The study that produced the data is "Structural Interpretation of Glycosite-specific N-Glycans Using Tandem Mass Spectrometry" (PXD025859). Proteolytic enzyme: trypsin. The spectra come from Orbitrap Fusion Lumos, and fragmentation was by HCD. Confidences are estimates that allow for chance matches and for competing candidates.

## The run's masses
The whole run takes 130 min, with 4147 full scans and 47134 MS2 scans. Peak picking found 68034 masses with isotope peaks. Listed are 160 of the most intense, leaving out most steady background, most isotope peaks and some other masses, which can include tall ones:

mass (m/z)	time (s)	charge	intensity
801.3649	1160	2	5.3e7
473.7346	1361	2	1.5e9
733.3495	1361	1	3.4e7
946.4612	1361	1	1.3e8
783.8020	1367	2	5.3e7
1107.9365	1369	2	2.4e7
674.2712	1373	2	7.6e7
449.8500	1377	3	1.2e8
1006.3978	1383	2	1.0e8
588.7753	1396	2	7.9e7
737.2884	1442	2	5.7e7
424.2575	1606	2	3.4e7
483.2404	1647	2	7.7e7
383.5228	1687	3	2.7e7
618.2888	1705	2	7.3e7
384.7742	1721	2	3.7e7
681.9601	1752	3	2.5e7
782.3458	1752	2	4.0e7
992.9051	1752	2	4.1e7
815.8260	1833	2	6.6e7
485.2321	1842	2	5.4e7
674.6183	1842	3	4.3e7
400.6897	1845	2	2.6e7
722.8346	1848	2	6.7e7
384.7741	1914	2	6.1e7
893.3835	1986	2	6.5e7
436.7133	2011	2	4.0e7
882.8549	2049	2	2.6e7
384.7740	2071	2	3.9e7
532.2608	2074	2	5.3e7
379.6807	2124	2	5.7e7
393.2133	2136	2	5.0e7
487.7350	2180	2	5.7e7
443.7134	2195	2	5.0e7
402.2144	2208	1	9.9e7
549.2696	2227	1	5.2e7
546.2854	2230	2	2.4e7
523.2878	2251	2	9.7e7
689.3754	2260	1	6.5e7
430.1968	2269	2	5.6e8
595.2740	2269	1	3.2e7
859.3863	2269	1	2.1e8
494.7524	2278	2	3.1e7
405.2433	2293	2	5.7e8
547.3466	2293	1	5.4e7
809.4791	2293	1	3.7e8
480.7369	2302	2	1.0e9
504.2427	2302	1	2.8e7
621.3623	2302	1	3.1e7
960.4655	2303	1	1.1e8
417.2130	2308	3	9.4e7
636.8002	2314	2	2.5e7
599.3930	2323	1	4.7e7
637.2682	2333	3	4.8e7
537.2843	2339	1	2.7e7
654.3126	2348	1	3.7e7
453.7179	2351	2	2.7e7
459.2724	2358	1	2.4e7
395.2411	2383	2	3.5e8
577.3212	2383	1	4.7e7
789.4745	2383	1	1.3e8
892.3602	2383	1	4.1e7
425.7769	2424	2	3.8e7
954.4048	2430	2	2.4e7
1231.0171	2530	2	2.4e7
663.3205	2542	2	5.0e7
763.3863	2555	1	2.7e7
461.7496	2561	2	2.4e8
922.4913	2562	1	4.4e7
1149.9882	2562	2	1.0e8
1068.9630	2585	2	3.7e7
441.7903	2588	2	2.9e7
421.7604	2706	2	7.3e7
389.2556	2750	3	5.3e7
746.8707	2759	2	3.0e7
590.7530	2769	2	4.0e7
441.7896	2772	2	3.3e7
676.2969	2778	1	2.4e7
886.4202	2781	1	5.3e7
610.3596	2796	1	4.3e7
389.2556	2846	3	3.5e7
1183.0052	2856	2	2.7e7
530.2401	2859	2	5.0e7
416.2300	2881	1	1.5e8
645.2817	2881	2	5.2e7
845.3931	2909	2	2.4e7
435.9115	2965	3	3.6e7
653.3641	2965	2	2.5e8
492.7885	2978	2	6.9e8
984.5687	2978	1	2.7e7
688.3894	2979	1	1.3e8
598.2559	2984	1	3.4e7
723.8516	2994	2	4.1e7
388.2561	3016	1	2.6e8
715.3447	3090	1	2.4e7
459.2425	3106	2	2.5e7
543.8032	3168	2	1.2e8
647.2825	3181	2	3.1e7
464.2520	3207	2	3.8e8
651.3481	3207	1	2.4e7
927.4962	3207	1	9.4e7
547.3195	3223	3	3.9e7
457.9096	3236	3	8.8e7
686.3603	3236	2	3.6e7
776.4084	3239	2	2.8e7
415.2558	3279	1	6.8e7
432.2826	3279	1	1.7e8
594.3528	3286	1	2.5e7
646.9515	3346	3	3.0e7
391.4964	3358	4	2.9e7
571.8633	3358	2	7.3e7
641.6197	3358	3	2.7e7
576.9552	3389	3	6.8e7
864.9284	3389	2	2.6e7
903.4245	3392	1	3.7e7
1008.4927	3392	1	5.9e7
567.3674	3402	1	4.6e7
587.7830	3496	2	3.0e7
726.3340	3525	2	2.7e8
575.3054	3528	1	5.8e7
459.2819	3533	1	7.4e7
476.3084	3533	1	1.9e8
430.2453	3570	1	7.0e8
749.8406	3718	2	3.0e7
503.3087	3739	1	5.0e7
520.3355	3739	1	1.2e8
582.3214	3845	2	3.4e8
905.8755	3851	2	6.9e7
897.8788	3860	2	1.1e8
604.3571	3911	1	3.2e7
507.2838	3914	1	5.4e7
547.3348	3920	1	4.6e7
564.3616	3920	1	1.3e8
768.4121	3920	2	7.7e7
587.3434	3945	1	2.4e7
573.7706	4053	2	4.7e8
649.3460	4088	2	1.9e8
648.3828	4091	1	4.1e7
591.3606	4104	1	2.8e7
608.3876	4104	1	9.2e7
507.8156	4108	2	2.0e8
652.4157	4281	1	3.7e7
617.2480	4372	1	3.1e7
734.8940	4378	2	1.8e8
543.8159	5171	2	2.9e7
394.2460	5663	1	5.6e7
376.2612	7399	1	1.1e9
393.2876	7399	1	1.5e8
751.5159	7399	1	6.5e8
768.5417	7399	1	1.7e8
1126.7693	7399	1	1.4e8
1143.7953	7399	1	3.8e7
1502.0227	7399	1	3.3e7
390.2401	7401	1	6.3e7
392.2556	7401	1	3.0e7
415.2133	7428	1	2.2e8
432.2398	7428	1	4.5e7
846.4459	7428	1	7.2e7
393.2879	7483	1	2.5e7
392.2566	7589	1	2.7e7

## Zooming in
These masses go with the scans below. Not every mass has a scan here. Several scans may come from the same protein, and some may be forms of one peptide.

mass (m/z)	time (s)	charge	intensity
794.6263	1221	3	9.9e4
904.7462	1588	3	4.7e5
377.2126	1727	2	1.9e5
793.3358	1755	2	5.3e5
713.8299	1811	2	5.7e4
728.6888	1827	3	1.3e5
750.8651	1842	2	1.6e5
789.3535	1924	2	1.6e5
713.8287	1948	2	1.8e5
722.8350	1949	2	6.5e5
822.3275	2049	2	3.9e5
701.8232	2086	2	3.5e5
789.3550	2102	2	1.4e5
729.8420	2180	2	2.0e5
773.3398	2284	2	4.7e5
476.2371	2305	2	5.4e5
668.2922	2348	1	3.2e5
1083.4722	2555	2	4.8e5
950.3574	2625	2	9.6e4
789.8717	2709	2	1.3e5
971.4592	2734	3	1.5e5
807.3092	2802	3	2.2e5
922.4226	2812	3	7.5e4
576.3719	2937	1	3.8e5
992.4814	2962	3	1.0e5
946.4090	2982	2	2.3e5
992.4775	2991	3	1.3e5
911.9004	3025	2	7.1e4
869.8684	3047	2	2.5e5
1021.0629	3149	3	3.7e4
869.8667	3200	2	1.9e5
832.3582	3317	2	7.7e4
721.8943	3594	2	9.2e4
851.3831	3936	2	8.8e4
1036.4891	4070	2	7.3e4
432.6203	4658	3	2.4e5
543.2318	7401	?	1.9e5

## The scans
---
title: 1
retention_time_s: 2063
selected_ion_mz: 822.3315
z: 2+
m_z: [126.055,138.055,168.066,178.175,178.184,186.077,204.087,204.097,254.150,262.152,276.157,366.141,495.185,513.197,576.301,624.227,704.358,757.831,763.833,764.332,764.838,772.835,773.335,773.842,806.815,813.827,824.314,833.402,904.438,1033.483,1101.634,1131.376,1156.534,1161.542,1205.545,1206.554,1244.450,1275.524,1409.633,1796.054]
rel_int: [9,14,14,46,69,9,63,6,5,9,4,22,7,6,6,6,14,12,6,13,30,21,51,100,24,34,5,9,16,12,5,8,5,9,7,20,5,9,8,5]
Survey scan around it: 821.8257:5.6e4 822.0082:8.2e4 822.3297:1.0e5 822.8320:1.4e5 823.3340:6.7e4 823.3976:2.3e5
Candidate sequences:
1. ES(ph)GEGAEAEGATAEGAK: 90%
Source protein: Myristoylated alanine-rich C-kinase substrate (Marcks, P26645)
Explained peaks: 513.20 b6-H3PO4, 576.30 y6, 704.36 y8, 773.34 precursor-H3PO4++, 833.40 y9, 904.44 y10, 1033.48 y11, 1161.54 y13

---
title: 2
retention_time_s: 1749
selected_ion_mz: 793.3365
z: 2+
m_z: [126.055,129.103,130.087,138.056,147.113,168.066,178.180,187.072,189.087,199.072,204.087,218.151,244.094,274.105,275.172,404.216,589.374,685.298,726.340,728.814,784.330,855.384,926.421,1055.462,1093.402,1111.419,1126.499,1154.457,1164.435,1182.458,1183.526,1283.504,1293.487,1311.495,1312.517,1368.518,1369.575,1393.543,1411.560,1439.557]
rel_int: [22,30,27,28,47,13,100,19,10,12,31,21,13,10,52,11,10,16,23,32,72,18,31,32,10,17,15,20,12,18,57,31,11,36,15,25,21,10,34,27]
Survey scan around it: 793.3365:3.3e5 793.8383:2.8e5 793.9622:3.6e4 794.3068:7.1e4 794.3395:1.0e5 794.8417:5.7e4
Candidate sequences:
1. ESGEGAEAEGATAEGAK with a sodium ion in place of a proton (+21.982 Da); the site is not settled: 90%
Source protein: Myristoylated alanine-rich C-kinase substrate (Marcks, P26645)
Explained peaks: 129.10 y1-H2O, 130.09 y1-NH3, 147.11 y1, 187.07 int. GE, 189.09 a2, 199.07 b2-H2O, 218.15 y2, 244.09 int. GEG, 274.11 b3, 275.17 y3, 404.22 y4, 685.30 y15++, 728.81 y16++, 784.33 precursor-H2O++, 855.38 y9, 926.42 y10, 1055.46 y11, 1093.40 b12-H2O, 1111.42 b12, 1126.50 y12, 1154.46 a13, 1164.44 b13-H2O, 1182.46 b13, 1183.53 y13, 1283.50 a14, 1293.49 b14-H2O, 1311.50 b14, 1368.52 b15, 1411.56 a16, 1439.56 b16

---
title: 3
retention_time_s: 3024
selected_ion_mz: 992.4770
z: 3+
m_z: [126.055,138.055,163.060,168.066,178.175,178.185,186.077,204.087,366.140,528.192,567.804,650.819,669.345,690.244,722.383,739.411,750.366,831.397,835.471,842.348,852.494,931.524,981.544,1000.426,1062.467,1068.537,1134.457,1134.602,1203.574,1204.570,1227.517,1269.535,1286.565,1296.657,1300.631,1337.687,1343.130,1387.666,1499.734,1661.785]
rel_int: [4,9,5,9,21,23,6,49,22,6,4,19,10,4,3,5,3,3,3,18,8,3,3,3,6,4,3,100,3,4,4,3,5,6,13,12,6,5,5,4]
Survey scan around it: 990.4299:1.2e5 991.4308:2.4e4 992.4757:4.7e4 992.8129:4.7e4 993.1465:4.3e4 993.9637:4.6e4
Candidate sequences:
1. QQQQLLIQQQQQQQQ(deam)QQPQQN(deam)HMS: 15%
2. QQQQLLIQQQQQQQQ(deam)QQPQQ(deam)NHMS: 10%
3. QQQQLLIQQQQQQQQQ(deam)QPQQ(deam)NHMS: 10%
4. QQQQLLIQQQQQQQQ(deam)QQPQ(deam)QNHMS: 5%
Source protein: Protein lin-7 homolog A (Lin7a, Q8JZS0), if the peptide is right
Explained peaks for the first candidate: 722.38 b6-NH3, 739.41 b6, 835.47 b7-NH3, 842.35 y7, 852.49 b7, 1062.47 y17++, 1227.52 y10

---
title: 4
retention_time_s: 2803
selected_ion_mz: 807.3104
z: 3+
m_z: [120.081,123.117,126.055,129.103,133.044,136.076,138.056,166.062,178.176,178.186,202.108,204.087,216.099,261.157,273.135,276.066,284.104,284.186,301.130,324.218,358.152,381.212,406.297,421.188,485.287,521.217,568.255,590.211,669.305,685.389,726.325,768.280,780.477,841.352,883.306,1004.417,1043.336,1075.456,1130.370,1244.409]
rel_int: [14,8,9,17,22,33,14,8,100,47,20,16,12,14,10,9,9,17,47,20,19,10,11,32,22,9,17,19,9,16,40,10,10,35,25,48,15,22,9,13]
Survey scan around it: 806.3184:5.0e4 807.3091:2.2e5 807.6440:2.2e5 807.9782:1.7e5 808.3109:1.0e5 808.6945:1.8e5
Candidate sequences:
1. YHGYSC(cam)DC(cam)SNTAYDGTFC(cam)NK: 99%
Source protein: Contactin-associated protein-like 2 (Cntnap2, Q9CPW0)
Explained peaks: 120.08 imm F, 129.10 y1-H2O, 133.04 imm C(cam), 136.08 imm Y, 216.10 int. NT, 261.16 y2, 273.14 a2, 276.07 int. C(cam)D, 301.13 b2, 358.15 b3, 421.19 y3, 521.22 b4, 568.26 y4, 669.31 y5, 726.33 y6, 768.28 b6, 841.35 y7, 883.31 b7, 1004.42 y8, 1043.34 b8, 1075.46 y9, 1130.37 b9, 1244.41 b10

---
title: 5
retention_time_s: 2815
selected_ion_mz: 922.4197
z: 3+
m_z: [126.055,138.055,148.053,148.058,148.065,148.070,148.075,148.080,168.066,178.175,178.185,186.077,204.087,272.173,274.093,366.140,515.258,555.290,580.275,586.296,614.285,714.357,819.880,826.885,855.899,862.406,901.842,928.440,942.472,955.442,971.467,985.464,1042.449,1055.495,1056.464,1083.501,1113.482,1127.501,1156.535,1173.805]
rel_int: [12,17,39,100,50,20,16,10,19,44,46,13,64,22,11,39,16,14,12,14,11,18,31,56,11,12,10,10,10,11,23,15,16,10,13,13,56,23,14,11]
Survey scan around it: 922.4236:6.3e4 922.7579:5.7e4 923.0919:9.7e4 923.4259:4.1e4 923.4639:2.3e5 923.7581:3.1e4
Candidate sequences:
1. DEAAAAAGGEGAAAPGE(me)QAGGAGAEGAAGGEPR: 30%
Source protein: Myristoylated alanine-rich C-kinase substrate (Marcks, P26645), if the peptide is right
Explained peaks: 272.17 y2, 515.26 y5, 586.30 y6, 614.29 y15++, 714.36 y8, 826.89 y19++, 862.41 y20++, 971.47 y11, 1042.45 b13, 1083.50 y26++, 1113.48 b14, 1156.54 y14

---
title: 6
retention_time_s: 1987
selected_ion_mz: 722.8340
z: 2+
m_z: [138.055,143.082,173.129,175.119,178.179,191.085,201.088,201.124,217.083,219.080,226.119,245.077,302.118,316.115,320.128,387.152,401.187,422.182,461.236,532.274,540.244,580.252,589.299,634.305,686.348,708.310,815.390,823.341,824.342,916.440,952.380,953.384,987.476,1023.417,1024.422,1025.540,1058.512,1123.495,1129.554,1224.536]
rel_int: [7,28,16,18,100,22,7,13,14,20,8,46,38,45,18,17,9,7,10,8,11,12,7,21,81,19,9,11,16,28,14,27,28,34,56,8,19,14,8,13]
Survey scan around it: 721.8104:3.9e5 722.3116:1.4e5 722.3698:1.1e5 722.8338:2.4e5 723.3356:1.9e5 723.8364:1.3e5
Candidate sequences:
1. DEAAAATEPGAGAADK: 99%
Source protein: Myristoylated alanine-rich C-kinase substrate (Marcks, P26645)
Explained peaks: 217.08 a2, 226.12 int. PGA, 245.08 b2, 316.12 b3, 387.15 b4, 461.24 y5, 532.27 y6, 589.30 y7, 686.35 y8, 815.39 y9, 916.44 y10, 987.48 y11, 1058.51 y12, 1129.55 y13
Looks chimeric with: SMTVAEDQSASC(cam)R, charge 2, m/z 721.31; its peaks: 175.12 y1, 219.08 b2, 320.13 b3, 422.18 y3, 580.25 y5, 708.31 y6, 823.34 y7, 952.38 y8, 1023.42 y9

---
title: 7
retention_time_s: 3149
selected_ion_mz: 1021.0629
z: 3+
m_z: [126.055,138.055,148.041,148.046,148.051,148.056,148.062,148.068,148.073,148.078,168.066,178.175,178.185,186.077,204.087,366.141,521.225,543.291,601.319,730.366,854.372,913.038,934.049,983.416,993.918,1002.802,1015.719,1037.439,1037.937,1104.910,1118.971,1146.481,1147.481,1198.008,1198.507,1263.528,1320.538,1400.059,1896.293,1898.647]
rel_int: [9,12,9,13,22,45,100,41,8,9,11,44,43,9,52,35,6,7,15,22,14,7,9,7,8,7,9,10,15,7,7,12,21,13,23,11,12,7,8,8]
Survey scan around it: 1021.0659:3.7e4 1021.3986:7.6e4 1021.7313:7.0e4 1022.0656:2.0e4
Candidate sequences: no confident match

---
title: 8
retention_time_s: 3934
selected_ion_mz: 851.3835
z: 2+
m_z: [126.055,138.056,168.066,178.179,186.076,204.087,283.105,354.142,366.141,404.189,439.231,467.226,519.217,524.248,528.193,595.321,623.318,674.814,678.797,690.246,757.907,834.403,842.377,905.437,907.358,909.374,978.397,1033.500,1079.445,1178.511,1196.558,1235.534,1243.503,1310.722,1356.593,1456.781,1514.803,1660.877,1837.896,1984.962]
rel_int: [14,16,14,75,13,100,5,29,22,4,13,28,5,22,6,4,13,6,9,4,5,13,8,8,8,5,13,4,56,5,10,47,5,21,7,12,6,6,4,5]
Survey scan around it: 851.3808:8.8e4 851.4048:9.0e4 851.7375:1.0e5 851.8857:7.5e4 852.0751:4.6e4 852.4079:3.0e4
Candidate sequences:
1. (pyro)-QGNAIGVTAC(cam)DIDGDGR: 99%
Source protein: Cartilage acidic protein 1 (Crtac1, Q8R555)
Explained peaks: 283.11 b3, 354.14 b4, 404.19 y4, 439.23 a5, 467.23 b5, 519.22 y5, 524.25 b6, 595.32 a7, 623.32 b7, 674.81 y13++, 842.38 precursor-H2O++, 907.36 y8, 978.40 y9, 1079.45 y10, 1178.51 y11, 1235.53 y12

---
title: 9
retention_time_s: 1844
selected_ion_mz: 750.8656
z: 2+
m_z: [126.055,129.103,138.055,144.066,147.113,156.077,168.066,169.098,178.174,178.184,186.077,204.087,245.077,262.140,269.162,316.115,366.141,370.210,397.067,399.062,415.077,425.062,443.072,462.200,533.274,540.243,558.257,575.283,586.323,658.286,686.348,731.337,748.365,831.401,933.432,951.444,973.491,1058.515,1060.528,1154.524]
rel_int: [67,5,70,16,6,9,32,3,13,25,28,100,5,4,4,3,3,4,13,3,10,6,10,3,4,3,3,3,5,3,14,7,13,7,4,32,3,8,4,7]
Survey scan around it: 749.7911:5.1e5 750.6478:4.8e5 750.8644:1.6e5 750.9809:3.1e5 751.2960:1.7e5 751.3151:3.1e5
Candidate sequences:
1. EE(me)PASGSAATPAAAEK: 20%
2. E(me)EPASGSAATPAAAEK: 20%
Source protein: Myristoylated alanine-rich C-kinase substrate (Marcks, P26645), if the peptide is right
Explained peaks for the first candidate: 129.10 y1-H2O, 147.11 y1, 586.32 y6, 686.35 y15++, 973.49 y11, 1060.53 y12, 1154.52 b13

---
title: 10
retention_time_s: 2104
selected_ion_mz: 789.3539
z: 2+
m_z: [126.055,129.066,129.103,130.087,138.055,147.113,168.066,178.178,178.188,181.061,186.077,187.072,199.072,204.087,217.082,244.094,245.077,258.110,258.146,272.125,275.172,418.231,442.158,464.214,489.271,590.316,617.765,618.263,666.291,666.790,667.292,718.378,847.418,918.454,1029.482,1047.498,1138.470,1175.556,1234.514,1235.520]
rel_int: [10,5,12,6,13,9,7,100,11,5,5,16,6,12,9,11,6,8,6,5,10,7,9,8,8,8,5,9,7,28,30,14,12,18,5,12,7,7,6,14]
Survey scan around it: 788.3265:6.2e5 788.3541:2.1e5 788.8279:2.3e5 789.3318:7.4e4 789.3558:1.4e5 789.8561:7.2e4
Relative to scan 2, the neutral mass is about 7.97 Da lighter. Shared peaks include scan 2's y1 and y3. Shifted by that mass: scan 2's y9 to 847.42, y10 to 918.45, y11 to 1047.50, y13 to 1175.56.
Candidate sequences:
1. ESGEGAEAEGATAE(me)GAK: 90%
Source protein: Myristoylated alanine-rich C-kinase substrate (Marcks, P26645)
Explained peaks: 129.10 y1-H2O, 130.09 y1-NH3, 147.11 y1, 199.07 b2-H2O, 217.08 b2, 244.09 int. GEG, 258.11 int. EGA, 258.15 y3-NH3, 272.13 int. AEA, 275.17 y3, 418.23 y4, 442.16 b5-H2O, 489.27 y5, 590.32 y6, 718.38 y8, 847.42 y9, 918.45 y10, 1029.48 y11-H2O, 1047.50 y11, 1175.56 y13

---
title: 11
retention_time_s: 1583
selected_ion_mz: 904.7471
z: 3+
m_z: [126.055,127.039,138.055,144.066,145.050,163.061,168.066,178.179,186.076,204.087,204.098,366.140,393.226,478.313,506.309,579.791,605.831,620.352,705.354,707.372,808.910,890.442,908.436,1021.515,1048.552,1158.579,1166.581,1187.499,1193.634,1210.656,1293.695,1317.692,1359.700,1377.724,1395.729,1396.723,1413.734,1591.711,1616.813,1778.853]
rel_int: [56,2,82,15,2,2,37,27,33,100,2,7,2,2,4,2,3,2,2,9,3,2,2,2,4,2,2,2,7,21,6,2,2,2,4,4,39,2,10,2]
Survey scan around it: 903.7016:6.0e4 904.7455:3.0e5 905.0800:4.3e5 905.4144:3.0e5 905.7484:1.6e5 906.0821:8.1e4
Candidate sequences:
1. VGVHIN(HexNAc5Hex3)NTQTK: 90%
Source protein: Contactin-associated protein-like 2 (Cntnap2, Q9CPW0)
Explained peaks: 138.06 HexNAc fragment, 144.07 HexNAc fragment, 168.07 HexNAc-2H2O, 186.08 HexNAc-H2O, 204.09 HexNAc, 366.14 HexHexNAc, 393.23 b4, 478.31 a5, 506.31 b5, 605.83 Y0++, 620.35 b6, 705.35 y6, 707.37 Y1++, 808.91 Y2++, 1210.66 Y0, 1413.73 Y1, 1616.81 Y2, 1778.85 Y3

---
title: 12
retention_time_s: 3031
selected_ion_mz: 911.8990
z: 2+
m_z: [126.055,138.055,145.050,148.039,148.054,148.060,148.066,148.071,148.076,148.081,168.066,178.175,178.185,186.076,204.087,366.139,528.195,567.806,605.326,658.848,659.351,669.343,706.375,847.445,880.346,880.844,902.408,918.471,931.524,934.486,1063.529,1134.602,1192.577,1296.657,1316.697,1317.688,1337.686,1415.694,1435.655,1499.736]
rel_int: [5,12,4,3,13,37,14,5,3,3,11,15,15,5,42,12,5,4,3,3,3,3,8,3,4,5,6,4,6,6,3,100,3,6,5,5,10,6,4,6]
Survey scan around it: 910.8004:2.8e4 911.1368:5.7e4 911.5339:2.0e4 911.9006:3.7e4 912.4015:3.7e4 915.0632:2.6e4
Candidate sequences:
1. EEEGGEEEEVTSETLR: 90%
Source protein: Cilia- and flagella-associated protein 90 (Cfap90, Q9DAR0)
Explained peaks: 605.33 y5, 706.38 y6, 934.49 y8, 1063.53 y9, 1192.58 y10, 1435.66 y13

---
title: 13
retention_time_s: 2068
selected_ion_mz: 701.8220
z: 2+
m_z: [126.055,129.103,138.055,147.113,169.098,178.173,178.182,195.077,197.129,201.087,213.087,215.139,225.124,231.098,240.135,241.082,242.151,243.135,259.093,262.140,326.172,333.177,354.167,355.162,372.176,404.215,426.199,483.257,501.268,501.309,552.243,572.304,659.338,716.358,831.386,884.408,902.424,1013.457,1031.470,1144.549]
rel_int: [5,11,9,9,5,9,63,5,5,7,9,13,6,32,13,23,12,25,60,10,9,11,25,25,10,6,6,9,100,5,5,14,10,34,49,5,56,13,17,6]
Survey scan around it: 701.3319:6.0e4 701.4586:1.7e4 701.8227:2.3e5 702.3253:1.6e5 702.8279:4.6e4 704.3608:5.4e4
Candidate sequences:
1. EELQ(deam)AN(deam)GSAPAADK: 99%
Source protein: Myristoylated alanine-rich C-kinase substrate (Marcks, P26645)
Explained peaks: 129.10 y1-H2O, 147.11 y1, 169.10 int. AP, 201.09 int. Q(deam)A, 215.14 int. EL-CO, 225.12 int. EL-H2O, 231.10 a2, 240.14 int. APA, 241.08 b2-H2O, 243.14 int. EL, 259.09 b2, 262.14 y2, 333.18 y3, 354.17 b3-H2O, 355.16 int. PAAD, 372.18 b3, 404.22 y4, 483.26 y5-H2O, 501.27 y5, 572.30 y6, 659.34 y7, 716.36 y8, 831.39 y9, 884.41 y10-H2O, 902.42 y10, 1013.46 y11-H2O, 1031.47 y11, 1144.55 y12

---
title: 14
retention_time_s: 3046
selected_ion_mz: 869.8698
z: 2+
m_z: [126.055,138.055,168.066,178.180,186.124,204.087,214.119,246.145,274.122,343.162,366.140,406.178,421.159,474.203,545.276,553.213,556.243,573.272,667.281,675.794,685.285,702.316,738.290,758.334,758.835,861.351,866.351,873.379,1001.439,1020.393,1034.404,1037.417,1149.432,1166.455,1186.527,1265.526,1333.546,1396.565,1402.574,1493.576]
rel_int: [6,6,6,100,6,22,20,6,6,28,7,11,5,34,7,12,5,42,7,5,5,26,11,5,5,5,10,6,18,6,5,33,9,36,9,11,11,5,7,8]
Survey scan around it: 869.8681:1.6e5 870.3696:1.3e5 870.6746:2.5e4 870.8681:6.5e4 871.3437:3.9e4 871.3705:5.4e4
Candidate sequences:
1. NVEMVEGNQGQM(ox)C(cam)IN: 99%
Source protein: Hexokinase-1 (Hk1, P17710)
Explained peaks: 186.12 a2, 214.12 b2, 246.15 y2, 274.12 int. C(cam)I, 343.16 b3, 406.18 y3, 421.16 int. M(ox)C(cam)I, 474.20 b4, 545.28 a5, 553.21 y4, 556.24 b5-NH3, 573.27 b5, 685.29 b6-NH3, 702.32 b6, 738.29 y6, 861.35 precursor-NH3++, 866.35 y7, 873.38 b8, 1001.44 b9, 1020.39 y9-NH3, 1037.42 y9, 1149.43 y10-NH3, 1166.46 y10, 1186.53 b11, 1265.53 y11, 1333.55 b12, 1396.57 y12, 1493.58 b13

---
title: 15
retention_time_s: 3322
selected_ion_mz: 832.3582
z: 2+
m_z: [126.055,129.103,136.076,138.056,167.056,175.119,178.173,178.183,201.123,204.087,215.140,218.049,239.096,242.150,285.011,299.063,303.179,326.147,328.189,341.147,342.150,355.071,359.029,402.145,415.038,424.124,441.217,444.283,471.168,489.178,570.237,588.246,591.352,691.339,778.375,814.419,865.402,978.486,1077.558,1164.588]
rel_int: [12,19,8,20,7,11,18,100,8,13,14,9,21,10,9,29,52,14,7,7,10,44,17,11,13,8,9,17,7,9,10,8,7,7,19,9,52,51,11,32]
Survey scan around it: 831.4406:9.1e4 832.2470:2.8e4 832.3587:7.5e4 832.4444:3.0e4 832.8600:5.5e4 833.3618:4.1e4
Candidate sequences:
1. S(ph)GSGMSVISSSSVDQR: 55%
2. SGS(ph)GMSVISSSSVDQR: 40%
Source protein: Intersectin-1 (Itsn1, Q9Z0R4)
Explained peaks for the first candidate: 175.12 y1, 303.18 y2, 402.15 b5-H3PO4, 489.18 b6-H3PO4, 588.25 b7-H3PO4, 691.34 y6, 778.38 y7, 865.40 y8, 978.49 y9, 1077.56 y10, 1164.59 y11

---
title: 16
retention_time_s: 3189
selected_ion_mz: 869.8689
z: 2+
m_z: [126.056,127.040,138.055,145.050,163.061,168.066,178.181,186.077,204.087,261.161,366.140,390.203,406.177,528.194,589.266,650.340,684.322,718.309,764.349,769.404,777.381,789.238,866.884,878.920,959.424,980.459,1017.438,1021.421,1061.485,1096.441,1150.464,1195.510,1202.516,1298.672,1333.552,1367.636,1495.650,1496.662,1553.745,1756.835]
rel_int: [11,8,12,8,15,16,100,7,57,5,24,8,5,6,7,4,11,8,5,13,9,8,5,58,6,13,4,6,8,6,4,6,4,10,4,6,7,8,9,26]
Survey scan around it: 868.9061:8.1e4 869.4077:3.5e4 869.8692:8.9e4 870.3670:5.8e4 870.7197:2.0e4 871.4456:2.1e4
Candidate sequences:
1. NVEM(ox)VEGNQGQMC(cam)IN: 85%
Source protein: Hexokinase-1 (Hk1, P17710)
Explained peaks: 406.18 y3, 589.27 b5, 718.31 b6, 1017.44 b9, 1021.42 y9, 1150.46 y10, 1202.52 b11, 1333.55 b12

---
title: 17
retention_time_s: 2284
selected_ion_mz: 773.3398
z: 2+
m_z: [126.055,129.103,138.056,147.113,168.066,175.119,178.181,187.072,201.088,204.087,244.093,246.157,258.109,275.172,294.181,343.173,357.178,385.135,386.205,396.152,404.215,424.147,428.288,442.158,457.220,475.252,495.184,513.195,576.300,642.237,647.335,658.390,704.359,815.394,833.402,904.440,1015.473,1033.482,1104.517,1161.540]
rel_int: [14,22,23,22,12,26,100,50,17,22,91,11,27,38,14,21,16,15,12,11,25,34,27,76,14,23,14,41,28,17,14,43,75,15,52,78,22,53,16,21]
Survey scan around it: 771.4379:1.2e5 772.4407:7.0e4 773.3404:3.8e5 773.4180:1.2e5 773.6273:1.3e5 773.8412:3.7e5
Candidate sequences:
1. ES(-h2o)GEGAEAEGATAEGAK: 30%
2. E(-h2o)SGEGAEAEGATAEGAK: 30%
3. ESGE(-h2o)GAEAEGATAEGAK: 30%
Source protein: Myristoylated alanine-rich C-kinase substrate (Marcks, P26645)
Explained peaks for the first candidate: 129.10 y1-H2O, 147.11 y1, 187.07 int. GE, 201.09 int. AE, 244.09 int. GEG, 258.11 int. EGA, 275.17 y3, 385.14 b4, 386.21 y4-H2O, 404.22 y4, 424.15 b5-H2O, 442.16 b5, 475.25 y5, 495.18 b6-H2O, 513.20 b6, 576.30 y6, 642.24 b7, 647.34 y7, 704.36 y8, 815.39 y9-H2O, 833.40 y9, 904.44 y10, 1015.47 y11-H2O, 1033.48 y11, 1104.52 y12, 1161.54 y13

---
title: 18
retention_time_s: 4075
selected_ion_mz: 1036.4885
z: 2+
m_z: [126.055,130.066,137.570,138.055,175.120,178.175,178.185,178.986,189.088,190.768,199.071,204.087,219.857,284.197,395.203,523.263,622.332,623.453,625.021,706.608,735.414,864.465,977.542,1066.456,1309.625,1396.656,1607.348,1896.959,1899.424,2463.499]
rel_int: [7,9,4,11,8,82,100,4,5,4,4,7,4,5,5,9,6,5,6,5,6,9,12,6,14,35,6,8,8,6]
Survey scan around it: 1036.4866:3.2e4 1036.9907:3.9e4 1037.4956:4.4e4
Candidate sequences:
1. TSEGSTLSGC(cam)DIELVGAGYR: 99%
Source protein: SH3-containing GRB2-like protein 3-interacting protein 1 (Sgip1, Q8VD37)
Explained peaks: 175.12 y1, 189.09 b2, 395.20 y3, 523.26 y5, 622.33 y6, 735.41 y7, 864.47 y8, 977.54 y9, 1309.63 y12, 1396.66 y13

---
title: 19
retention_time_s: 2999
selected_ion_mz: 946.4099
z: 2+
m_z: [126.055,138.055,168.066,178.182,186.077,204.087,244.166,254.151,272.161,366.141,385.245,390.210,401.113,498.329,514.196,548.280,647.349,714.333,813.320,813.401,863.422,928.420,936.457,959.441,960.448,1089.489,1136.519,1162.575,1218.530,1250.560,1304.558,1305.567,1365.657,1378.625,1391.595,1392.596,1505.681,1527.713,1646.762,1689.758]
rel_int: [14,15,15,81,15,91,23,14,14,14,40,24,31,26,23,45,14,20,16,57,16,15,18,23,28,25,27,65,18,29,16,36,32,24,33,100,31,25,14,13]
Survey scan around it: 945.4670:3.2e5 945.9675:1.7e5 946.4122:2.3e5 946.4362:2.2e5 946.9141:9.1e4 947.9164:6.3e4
Candidate sequences:
1. C(cam)Q(-nh3)EIQNGSESEVSASQR: 75%
Source protein: Protein SGT1 homolog (Sugt1, Q9CX34), if the peptide is right
Explained peaks: 390.21 y3, 401.11 b3, 514.20 b4, 548.28 y5, 647.35 y6, 813.32 b7, 863.42 y8, 1136.52 y11, 1250.56 y12, 1378.63 y13

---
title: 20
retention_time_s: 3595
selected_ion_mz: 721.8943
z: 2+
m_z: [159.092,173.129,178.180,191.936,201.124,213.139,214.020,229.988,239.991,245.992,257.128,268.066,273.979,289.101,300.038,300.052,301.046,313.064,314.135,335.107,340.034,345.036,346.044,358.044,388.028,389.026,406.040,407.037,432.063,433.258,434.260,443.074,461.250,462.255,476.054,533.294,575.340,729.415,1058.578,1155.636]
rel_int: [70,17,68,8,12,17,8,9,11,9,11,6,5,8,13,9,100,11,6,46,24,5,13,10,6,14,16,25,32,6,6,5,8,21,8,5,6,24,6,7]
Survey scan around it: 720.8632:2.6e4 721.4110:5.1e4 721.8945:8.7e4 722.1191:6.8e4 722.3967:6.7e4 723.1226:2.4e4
Candidate sequences:
1. SLSPSELPVASVEK: 90%
Source protein: Reticulon-3 (Rtn3, Q9ES97)
Explained peaks: 173.13 a2, 201.12 b2, 462.26 y4, 533.29 y5, 729.42 y7, 1058.58 y10, 1155.64 y11

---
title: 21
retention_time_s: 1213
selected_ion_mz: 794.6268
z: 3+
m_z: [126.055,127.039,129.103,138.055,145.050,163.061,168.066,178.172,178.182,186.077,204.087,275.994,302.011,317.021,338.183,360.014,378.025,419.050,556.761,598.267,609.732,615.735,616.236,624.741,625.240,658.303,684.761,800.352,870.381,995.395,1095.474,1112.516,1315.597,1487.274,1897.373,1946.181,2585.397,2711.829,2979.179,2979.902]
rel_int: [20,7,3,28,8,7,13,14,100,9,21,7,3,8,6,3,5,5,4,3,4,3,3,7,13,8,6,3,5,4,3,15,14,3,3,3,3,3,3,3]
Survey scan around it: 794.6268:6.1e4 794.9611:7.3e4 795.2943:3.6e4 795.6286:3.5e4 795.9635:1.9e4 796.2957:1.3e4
Candidate sequences: no peptide assigned

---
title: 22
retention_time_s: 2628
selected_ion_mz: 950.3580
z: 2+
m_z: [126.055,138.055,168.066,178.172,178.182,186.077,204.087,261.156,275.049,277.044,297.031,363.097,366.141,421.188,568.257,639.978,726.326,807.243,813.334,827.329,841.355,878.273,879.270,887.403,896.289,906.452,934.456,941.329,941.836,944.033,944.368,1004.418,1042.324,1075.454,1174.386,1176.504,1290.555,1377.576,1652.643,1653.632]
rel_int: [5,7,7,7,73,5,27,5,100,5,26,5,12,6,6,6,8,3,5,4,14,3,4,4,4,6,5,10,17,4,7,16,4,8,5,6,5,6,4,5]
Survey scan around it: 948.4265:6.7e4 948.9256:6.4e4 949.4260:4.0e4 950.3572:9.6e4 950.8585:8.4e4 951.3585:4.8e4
Relative to scan 4, the neutral mass is about 520.21 Da lighter. The peaks in common include that scan's y2, y3, y4, y6, y7, y8 and y9. Moved by the same mass: scan 4's b7 to 363.10 (b3 here).
Candidate sequences:
1. SC(cam)DC(cam)SNTAYDGTFC(cam)NK: 99%
Source protein: Contactin-associated protein-like 2 (Cntnap2, Q9CPW0)
Explained peaks: 261.16 y2, 363.10 b3, 421.19 y3, 568.26 y4, 726.33 y6, 807.24 b7-H2O, 841.36 y7, 878.27 b8-H2O, 879.27 b8-NH3, 896.29 b8, 941.84 precursor-NH3++, 1004.42 y8, 1042.32 b9-NH3, 1075.45 y9, 1174.39 b10, 1176.50 y10, 1290.56 y11, 1377.58 y12, 1652.64 y14, 1653.63 y14 13C

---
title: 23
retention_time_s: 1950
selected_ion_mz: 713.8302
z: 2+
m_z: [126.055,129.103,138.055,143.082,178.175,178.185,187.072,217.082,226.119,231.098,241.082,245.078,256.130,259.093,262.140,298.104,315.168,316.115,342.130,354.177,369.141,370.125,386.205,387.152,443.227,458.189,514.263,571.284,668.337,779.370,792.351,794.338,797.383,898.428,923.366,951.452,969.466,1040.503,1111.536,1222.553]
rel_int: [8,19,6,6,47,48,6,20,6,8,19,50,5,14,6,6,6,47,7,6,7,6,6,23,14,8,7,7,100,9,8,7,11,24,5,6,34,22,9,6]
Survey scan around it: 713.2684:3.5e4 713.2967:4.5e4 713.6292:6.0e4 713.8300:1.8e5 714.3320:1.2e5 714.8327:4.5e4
Against scan 6, the neutral mass is about 18.01 Da lighter. Shared peaks include scan 6's b2, b3 and b4. Shifted by that mass: scan 6's y5 to 443.23, y6 to 514.26, y7 to 571.28, y8 to 668.34, y9 to 797.38.
Candidate sequences:
1. DEAAAATEPGAGAAD(-h2o)K: 85%
Source protein: Myristoylated alanine-rich C-kinase substrate (Marcks, P26645)
Explained peaks: 129.10 y1-H2O, 143.08 int. AA, 217.08 a2, 226.12 y2-H2O, 231.10 int. TE, 245.08 b2, 298.10 b3-H2O, 315.17 y3, 316.12 b3, 354.18 int. PGAGA, 369.14 b4-H2O, 386.21 y4, 387.15 b4, 443.23 y5, 458.19 b5, 514.26 y6, 571.28 y7, 668.34 y8, 779.37 y9-H2O, 797.38 y9, 898.43 y10, 951.45 y11-H2O, 969.47 y11, 1040.50 y12, 1111.54 y13

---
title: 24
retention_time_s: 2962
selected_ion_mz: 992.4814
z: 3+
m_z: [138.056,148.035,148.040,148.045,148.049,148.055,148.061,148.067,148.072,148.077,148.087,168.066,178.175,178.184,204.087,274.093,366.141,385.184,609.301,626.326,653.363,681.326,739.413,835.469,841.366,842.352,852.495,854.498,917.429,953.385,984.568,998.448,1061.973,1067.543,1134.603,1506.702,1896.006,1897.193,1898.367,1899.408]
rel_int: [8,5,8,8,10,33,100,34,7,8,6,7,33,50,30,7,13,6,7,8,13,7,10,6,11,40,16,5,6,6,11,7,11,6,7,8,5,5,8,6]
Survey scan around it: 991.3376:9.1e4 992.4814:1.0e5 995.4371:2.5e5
Candidate sequences:
1. QQQQLLIQQQQQQQQQQPQQN(deam)HMS with an M+1 precursor: 45%
Source protein: Protein lin-7 homolog A (Lin7a, Q8JZS0), if the peptide is right
Explained peaks: 385.18 b3, 609.30 b5-NH3, 626.33 b5, 739.41 b6, 835.47 b7-NH3, 842.35 y7, 852.50 b7, 953.39 y8-NH3, 1061.97 y17++

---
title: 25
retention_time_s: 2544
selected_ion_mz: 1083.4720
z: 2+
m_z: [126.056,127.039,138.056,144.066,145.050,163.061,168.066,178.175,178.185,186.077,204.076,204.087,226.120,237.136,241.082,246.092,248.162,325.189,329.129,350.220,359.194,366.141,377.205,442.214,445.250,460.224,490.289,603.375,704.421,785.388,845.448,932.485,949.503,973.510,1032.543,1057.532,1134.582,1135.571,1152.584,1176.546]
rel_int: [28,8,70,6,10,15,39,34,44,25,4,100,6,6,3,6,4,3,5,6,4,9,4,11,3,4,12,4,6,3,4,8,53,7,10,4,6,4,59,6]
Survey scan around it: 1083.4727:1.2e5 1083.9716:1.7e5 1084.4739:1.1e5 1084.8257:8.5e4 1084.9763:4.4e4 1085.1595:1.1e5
Candidate sequences:
1. N(HexNAc2Hex5)MTILETK: 90%
Source protein: Laminin subunit alpha-2 (Lama2, Q60675)
Explained peaks: 138.06 HexNAc fragment, 144.07 HexNAc fragment, 168.07 HexNAc-2H2O, 186.08 HexNAc-H2O, 204.09 HexNAc, 237.14 y4-NH3++, 246.09 b2, 248.16 y2, 329.13 b3-H2O, 359.19 y3-H2O, 366.14 HexHexNAc, 377.21 y3, 442.21 b4-H2O, 460.22 b4, 490.29 y4, 603.38 y5, 704.42 y6, 785.39 b7-H2O, 949.50 Y0, 1152.58 Y1

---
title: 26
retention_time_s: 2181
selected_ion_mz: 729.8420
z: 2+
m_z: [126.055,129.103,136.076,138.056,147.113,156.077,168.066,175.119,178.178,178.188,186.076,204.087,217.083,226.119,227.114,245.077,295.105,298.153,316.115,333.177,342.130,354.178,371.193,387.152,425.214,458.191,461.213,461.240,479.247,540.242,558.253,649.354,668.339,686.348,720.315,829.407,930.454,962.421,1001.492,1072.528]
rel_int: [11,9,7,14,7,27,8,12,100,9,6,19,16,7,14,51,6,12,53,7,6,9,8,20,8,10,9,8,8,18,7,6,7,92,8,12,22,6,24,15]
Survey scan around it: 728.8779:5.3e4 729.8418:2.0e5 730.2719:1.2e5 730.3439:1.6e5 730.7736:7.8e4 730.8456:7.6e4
Against scan 6, this peptide measures about 14.02 Da heavier. Recurring here: scan 6's b2, b3, b4, y5 and y8. Shifted by that mass: that scan's y9 to 829.41, y10 to 930.45, y11 to 1001.49, y12 to 1072.53.
Candidate sequences:
1. DEAAAATE(me)PGAGAADK: 90%
Source protein: Myristoylated alanine-rich C-kinase substrate (Marcks, P26645)
Explained peaks: 129.10 y1-H2O, 147.11 y1, 217.08 a2, 226.12 int. PGA, 245.08 b2, 316.12 b3, 333.18 y3, 354.18 int. PGAGA, 387.15 b4, 425.21 int. PGAGAA, 458.19 b5, 461.24 y5, 668.34 y8-H2O, 686.35 y8, 829.41 y9, 930.45 y10, 1001.49 y11, 1072.53 y12

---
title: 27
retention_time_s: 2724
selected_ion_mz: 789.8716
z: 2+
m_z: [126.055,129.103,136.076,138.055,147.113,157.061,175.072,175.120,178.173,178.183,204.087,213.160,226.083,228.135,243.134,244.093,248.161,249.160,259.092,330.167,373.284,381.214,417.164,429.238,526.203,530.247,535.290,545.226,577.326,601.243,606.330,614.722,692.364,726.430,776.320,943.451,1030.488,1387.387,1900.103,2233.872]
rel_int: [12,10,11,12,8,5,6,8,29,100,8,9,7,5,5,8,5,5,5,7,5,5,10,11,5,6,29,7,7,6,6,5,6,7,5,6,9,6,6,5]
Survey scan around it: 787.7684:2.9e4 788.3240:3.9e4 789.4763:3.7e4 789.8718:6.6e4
Candidate sequences:
1. SSSSSLSSSYAPGYAK: 90%
Source protein: Contactin-associated protein-like 2 (Cntnap2, Q9CPW0)
Explained peaks: 129.10 y1-H2O, 136.08 imm Y, 147.11 y1, 157.06 b2-H2O, 175.07 b2, 244.09 b3-H2O, 381.21 y3, 535.29 y5, 606.33 y6, 943.45 y9, 1030.49 y10

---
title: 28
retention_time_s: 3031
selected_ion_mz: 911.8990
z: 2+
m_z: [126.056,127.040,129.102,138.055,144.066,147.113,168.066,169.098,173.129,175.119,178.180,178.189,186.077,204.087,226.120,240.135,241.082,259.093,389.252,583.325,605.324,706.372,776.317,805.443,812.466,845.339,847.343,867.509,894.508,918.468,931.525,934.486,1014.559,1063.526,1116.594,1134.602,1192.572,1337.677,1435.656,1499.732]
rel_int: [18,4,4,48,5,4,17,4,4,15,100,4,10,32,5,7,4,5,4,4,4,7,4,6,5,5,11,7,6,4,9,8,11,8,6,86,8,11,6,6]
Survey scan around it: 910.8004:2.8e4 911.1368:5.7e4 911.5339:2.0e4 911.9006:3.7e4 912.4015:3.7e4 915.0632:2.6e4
The same precursor as scan 12 and at about the same time. Shared peaks include that scan's y5, y6, y8, y9, y10 and y13.
Candidate sequences:
1. EEEGGEEEEVTSETLR: 90%
Source protein: Cilia- and flagella-associated protein 90 (Cfap90, Q9DAR0)
Explained peaks: 175.12 y1, 241.08 b2-H2O, 259.09 b2, 389.25 y3, 605.32 y5, 706.37 y6, 805.44 y7, 934.49 y8, 1063.53 y9, 1192.57 y10, 1435.66 y13

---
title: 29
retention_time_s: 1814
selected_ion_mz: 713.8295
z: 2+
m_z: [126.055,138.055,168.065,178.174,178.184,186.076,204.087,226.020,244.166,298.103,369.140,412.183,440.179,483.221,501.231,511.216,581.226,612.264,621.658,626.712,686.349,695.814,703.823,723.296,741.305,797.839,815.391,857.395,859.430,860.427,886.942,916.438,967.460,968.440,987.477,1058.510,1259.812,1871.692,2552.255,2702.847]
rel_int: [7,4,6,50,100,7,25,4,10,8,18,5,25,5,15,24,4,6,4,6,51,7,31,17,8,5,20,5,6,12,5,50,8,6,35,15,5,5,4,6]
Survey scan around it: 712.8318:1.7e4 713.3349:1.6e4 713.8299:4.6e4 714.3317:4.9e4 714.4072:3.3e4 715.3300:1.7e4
Candidate sequences:
1. D(-h2o)EAAAATEPGAGAADK: 35%
2. DE(-h2o)AAAATEPGAGAADK: 5%
Source protein: Myristoylated alanine-rich C-kinase substrate (Marcks, P26645), if the peptide is right
Explained peaks for the first candidate: 298.10 b3, 369.14 b4, 412.18 a5, 440.18 b5, 483.22 a6, 511.22 b6, 612.26 b7, 686.35 y8, 723.30 b8-H2O, 741.31 b8, 815.39 y9, 916.44 y10, 987.48 y11, 1058.51 y12

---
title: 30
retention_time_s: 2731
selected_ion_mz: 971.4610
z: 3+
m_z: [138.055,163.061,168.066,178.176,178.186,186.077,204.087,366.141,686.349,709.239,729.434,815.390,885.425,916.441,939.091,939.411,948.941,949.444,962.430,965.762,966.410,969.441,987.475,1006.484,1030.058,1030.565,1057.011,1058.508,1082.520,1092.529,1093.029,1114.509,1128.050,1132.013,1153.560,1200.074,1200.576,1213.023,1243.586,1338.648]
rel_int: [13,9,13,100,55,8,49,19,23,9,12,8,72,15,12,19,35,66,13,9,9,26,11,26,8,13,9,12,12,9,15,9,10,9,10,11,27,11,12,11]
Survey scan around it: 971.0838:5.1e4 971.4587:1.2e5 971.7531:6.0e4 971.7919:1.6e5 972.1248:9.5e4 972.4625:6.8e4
Compared with scan 6, this peptide measures about 1467.71 Da heavier. Shared peaks include that scan's y8, y9, y10, y11 and y12.
Candidate sequences:
1. EEPASGSAATPAAAEKDEAAAATEPGAGAADK: 90%
Source protein: Myristoylated alanine-rich C-kinase substrate (Marcks, P26645)
Explained peaks: 686.35 y8, 815.39 y9, 885.43 y30+++, 916.44 y10, 948.94 y21-H2O++, 949.44 y21-NH3++, 987.48 y11, 1006.48 y22++, 1057.01 y23++, 1058.51 y12, 1092.53 y24++, 1093.03 y24++ 13C, 1128.05 y25++, 1200.07 y27++, 1200.58 y14, 1243.59 y28++

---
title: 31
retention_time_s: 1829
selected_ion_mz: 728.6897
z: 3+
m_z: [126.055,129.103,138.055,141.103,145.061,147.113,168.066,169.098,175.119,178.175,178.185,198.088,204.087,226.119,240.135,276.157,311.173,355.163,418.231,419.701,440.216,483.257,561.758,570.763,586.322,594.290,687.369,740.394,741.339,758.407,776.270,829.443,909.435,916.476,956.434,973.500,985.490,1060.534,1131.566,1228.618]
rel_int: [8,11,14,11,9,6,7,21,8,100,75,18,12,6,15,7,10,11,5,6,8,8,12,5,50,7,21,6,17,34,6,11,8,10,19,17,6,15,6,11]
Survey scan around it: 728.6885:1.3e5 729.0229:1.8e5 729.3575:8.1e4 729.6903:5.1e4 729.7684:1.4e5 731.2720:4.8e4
Candidate sequences:
1. GSAPAADKEEPASGSAATPAAAEK: 99%
Source protein: Myristoylated alanine-rich C-kinase substrate (Marcks, P26645)
Explained peaks: 129.10 y1-H2O, 145.06 b2, 147.11 y1, 198.09 b3-H2O, 240.14 int. APA, 276.16 y2, 311.17 int. APAA, 355.16 int. PAAD, 418.23 y4, 440.22 int. PAAAE, 483.26 int. PAADK, 586.32 y6, 687.37 y7, 740.39 y8-H2O, 758.41 y8, 829.44 y9, 916.48 y10, 956.43 b10, 973.50 y11, 1060.53 y12, 1131.57 y13, 1228.62 y14

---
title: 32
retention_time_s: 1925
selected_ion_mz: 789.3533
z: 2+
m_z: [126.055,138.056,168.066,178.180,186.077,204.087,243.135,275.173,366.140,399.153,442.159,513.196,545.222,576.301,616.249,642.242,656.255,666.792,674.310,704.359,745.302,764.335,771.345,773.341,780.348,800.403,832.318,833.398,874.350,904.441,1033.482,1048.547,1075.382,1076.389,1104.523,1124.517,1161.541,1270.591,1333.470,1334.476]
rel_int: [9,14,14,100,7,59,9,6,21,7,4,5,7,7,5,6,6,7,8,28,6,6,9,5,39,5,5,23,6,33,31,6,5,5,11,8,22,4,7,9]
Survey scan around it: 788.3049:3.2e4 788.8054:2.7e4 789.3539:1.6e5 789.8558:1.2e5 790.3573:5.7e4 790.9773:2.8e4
Against scan 1, this peptide measures about 65.96 Da lighter. The peaks in common include that scan's y6, y8, y9, y10, y11 and y13.
Candidate sequences:
1. E(me)SGEGAEAEGATAEGAK: 70%
2. ESGE(me)GAEAEGATAEGAK: 20%
Source protein: Myristoylated alanine-rich C-kinase substrate (Marcks, P26645)
Explained peaks for the first candidate: 275.17 y3, 399.15 b4-H2O, 545.22 b6, 576.30 y6, 656.26 b7-H2O, 674.31 y15++, 704.36 y8, 745.30 b8, 780.35 precursor-H2O++, 833.40 y9, 874.35 b9, 904.44 y10, 1033.48 y11, 1104.52 y12, 1161.54 y13

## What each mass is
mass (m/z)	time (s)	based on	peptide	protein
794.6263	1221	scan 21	unknown	-
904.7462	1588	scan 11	VGVHIN(HexNAc5Hex3)NTQTK	Cntnap2
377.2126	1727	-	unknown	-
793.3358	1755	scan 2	ESGEGAEAEGATAEGAK and a sodium ion in place of a proton (+21.982 Da), position not fixed by the fragments	Marcks
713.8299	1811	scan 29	D(-h2o)EAAAATEPGAGAADK (only a guess)	Marcks, if the peptide is right
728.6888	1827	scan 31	GSAPAADKEEPASGSAATPAAAEK	Marcks
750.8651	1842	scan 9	EE(me)PASGSAATPAAAEK (only a guess)	Marcks, if the peptide is right
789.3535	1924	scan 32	E(me)SGEGAEAEGATAEGAK (site uncertain)	Marcks
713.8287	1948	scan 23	DEAAAATEPGAGAAD(-h2o)K	Marcks
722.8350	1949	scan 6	DEAAAATEPGAGAADK	Marcks
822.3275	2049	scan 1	ES(ph)GEGAEAEGATAEGAK	Marcks
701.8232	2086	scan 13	EELQ(deam)AN(deam)GSAPAADK	Marcks
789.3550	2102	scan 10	ESGEGAEAEGATAE(me)GAK	Marcks
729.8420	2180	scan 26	DEAAAATE(me)PGAGAADK	Marcks
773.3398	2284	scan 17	ES(-h2o)GEGAEAEGATAEGAK (site uncertain)	Marcks
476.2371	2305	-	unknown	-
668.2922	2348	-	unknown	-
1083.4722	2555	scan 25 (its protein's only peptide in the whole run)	N(HexNAc2Hex5)MTILETK	Lama2 (rests on one peptide)
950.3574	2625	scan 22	SC(cam)DC(cam)SNTAYDGTFC(cam)NK	Cntnap2
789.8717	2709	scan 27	SSSSSLSSSYAPGYAK	Cntnap2
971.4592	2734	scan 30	EEPASGSAATPAAAEKDEAAAATEPGAGAADK	Marcks
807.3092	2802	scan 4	YHGYSC(cam)DC(cam)SNTAYDGTFC(cam)NK	Cntnap2
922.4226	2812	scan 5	DEAAAAAGGEGAAAPGE(me)QAGGAGAEGAAGGEPR (only a guess)	Marcks, if the peptide is right
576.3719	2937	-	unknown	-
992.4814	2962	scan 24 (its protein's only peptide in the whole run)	QQQQLLIQQQQQQQQQQPQQN(deam)HMS with an M+1 precursor (only a guess)	Lin7a, if the peptide is right (rests on one peptide)
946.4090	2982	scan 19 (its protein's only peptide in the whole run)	C(cam)Q(-nh3)EIQNGSESEVSASQR (uncertain)	Sugt1, if the peptide is right (rests on one peptide)
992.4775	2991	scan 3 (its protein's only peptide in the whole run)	QQQQLLIQQQQQQQQ(deam)QQPQQN(deam)HMS (only a guess)	Lin7a, if the peptide is right (rests on one peptide)
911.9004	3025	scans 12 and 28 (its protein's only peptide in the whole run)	EEEGGEEEEVTSETLR	Cfap90 (rests on one peptide)
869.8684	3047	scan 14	NVEMVEGNQGQM(ox)C(cam)IN	Hk1
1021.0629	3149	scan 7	unknown	-
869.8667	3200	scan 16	NVEM(ox)VEGNQGQMC(cam)IN	Hk1
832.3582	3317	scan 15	S(ph)GSGMSVISSSSVDQR (site uncertain)	Itsn1
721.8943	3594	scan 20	SLSPSELPVASVEK	Rtn3
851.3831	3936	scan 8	(pyro)-QGNAIGVTAC(cam)DIDGDGR	Crtac1
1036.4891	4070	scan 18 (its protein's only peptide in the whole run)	TSEGSTLSGC(cam)DIELVGAGYR	Sgip1 (rests on one peptide)
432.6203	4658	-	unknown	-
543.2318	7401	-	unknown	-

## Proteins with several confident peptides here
- Scans 1, 2, 6, 10, 13, 17, 23, 26, 30, 31 and 32: 5 peptides of Myristoylated alanine-rich C-kinase substrate (Marcks, P26645). These scans cover residues 56-101 and 170-186 of its 309 residues. Scans 5, 9 and 29 may belong here too.
- Scans 4, 11, 22 and 27: 4 peptides of Contactin-associated protein-like 2 (Cntnap2, Q9CPW0). These scans cover residues 49-64, 431-441 and 984-1003 of its 1332 residues.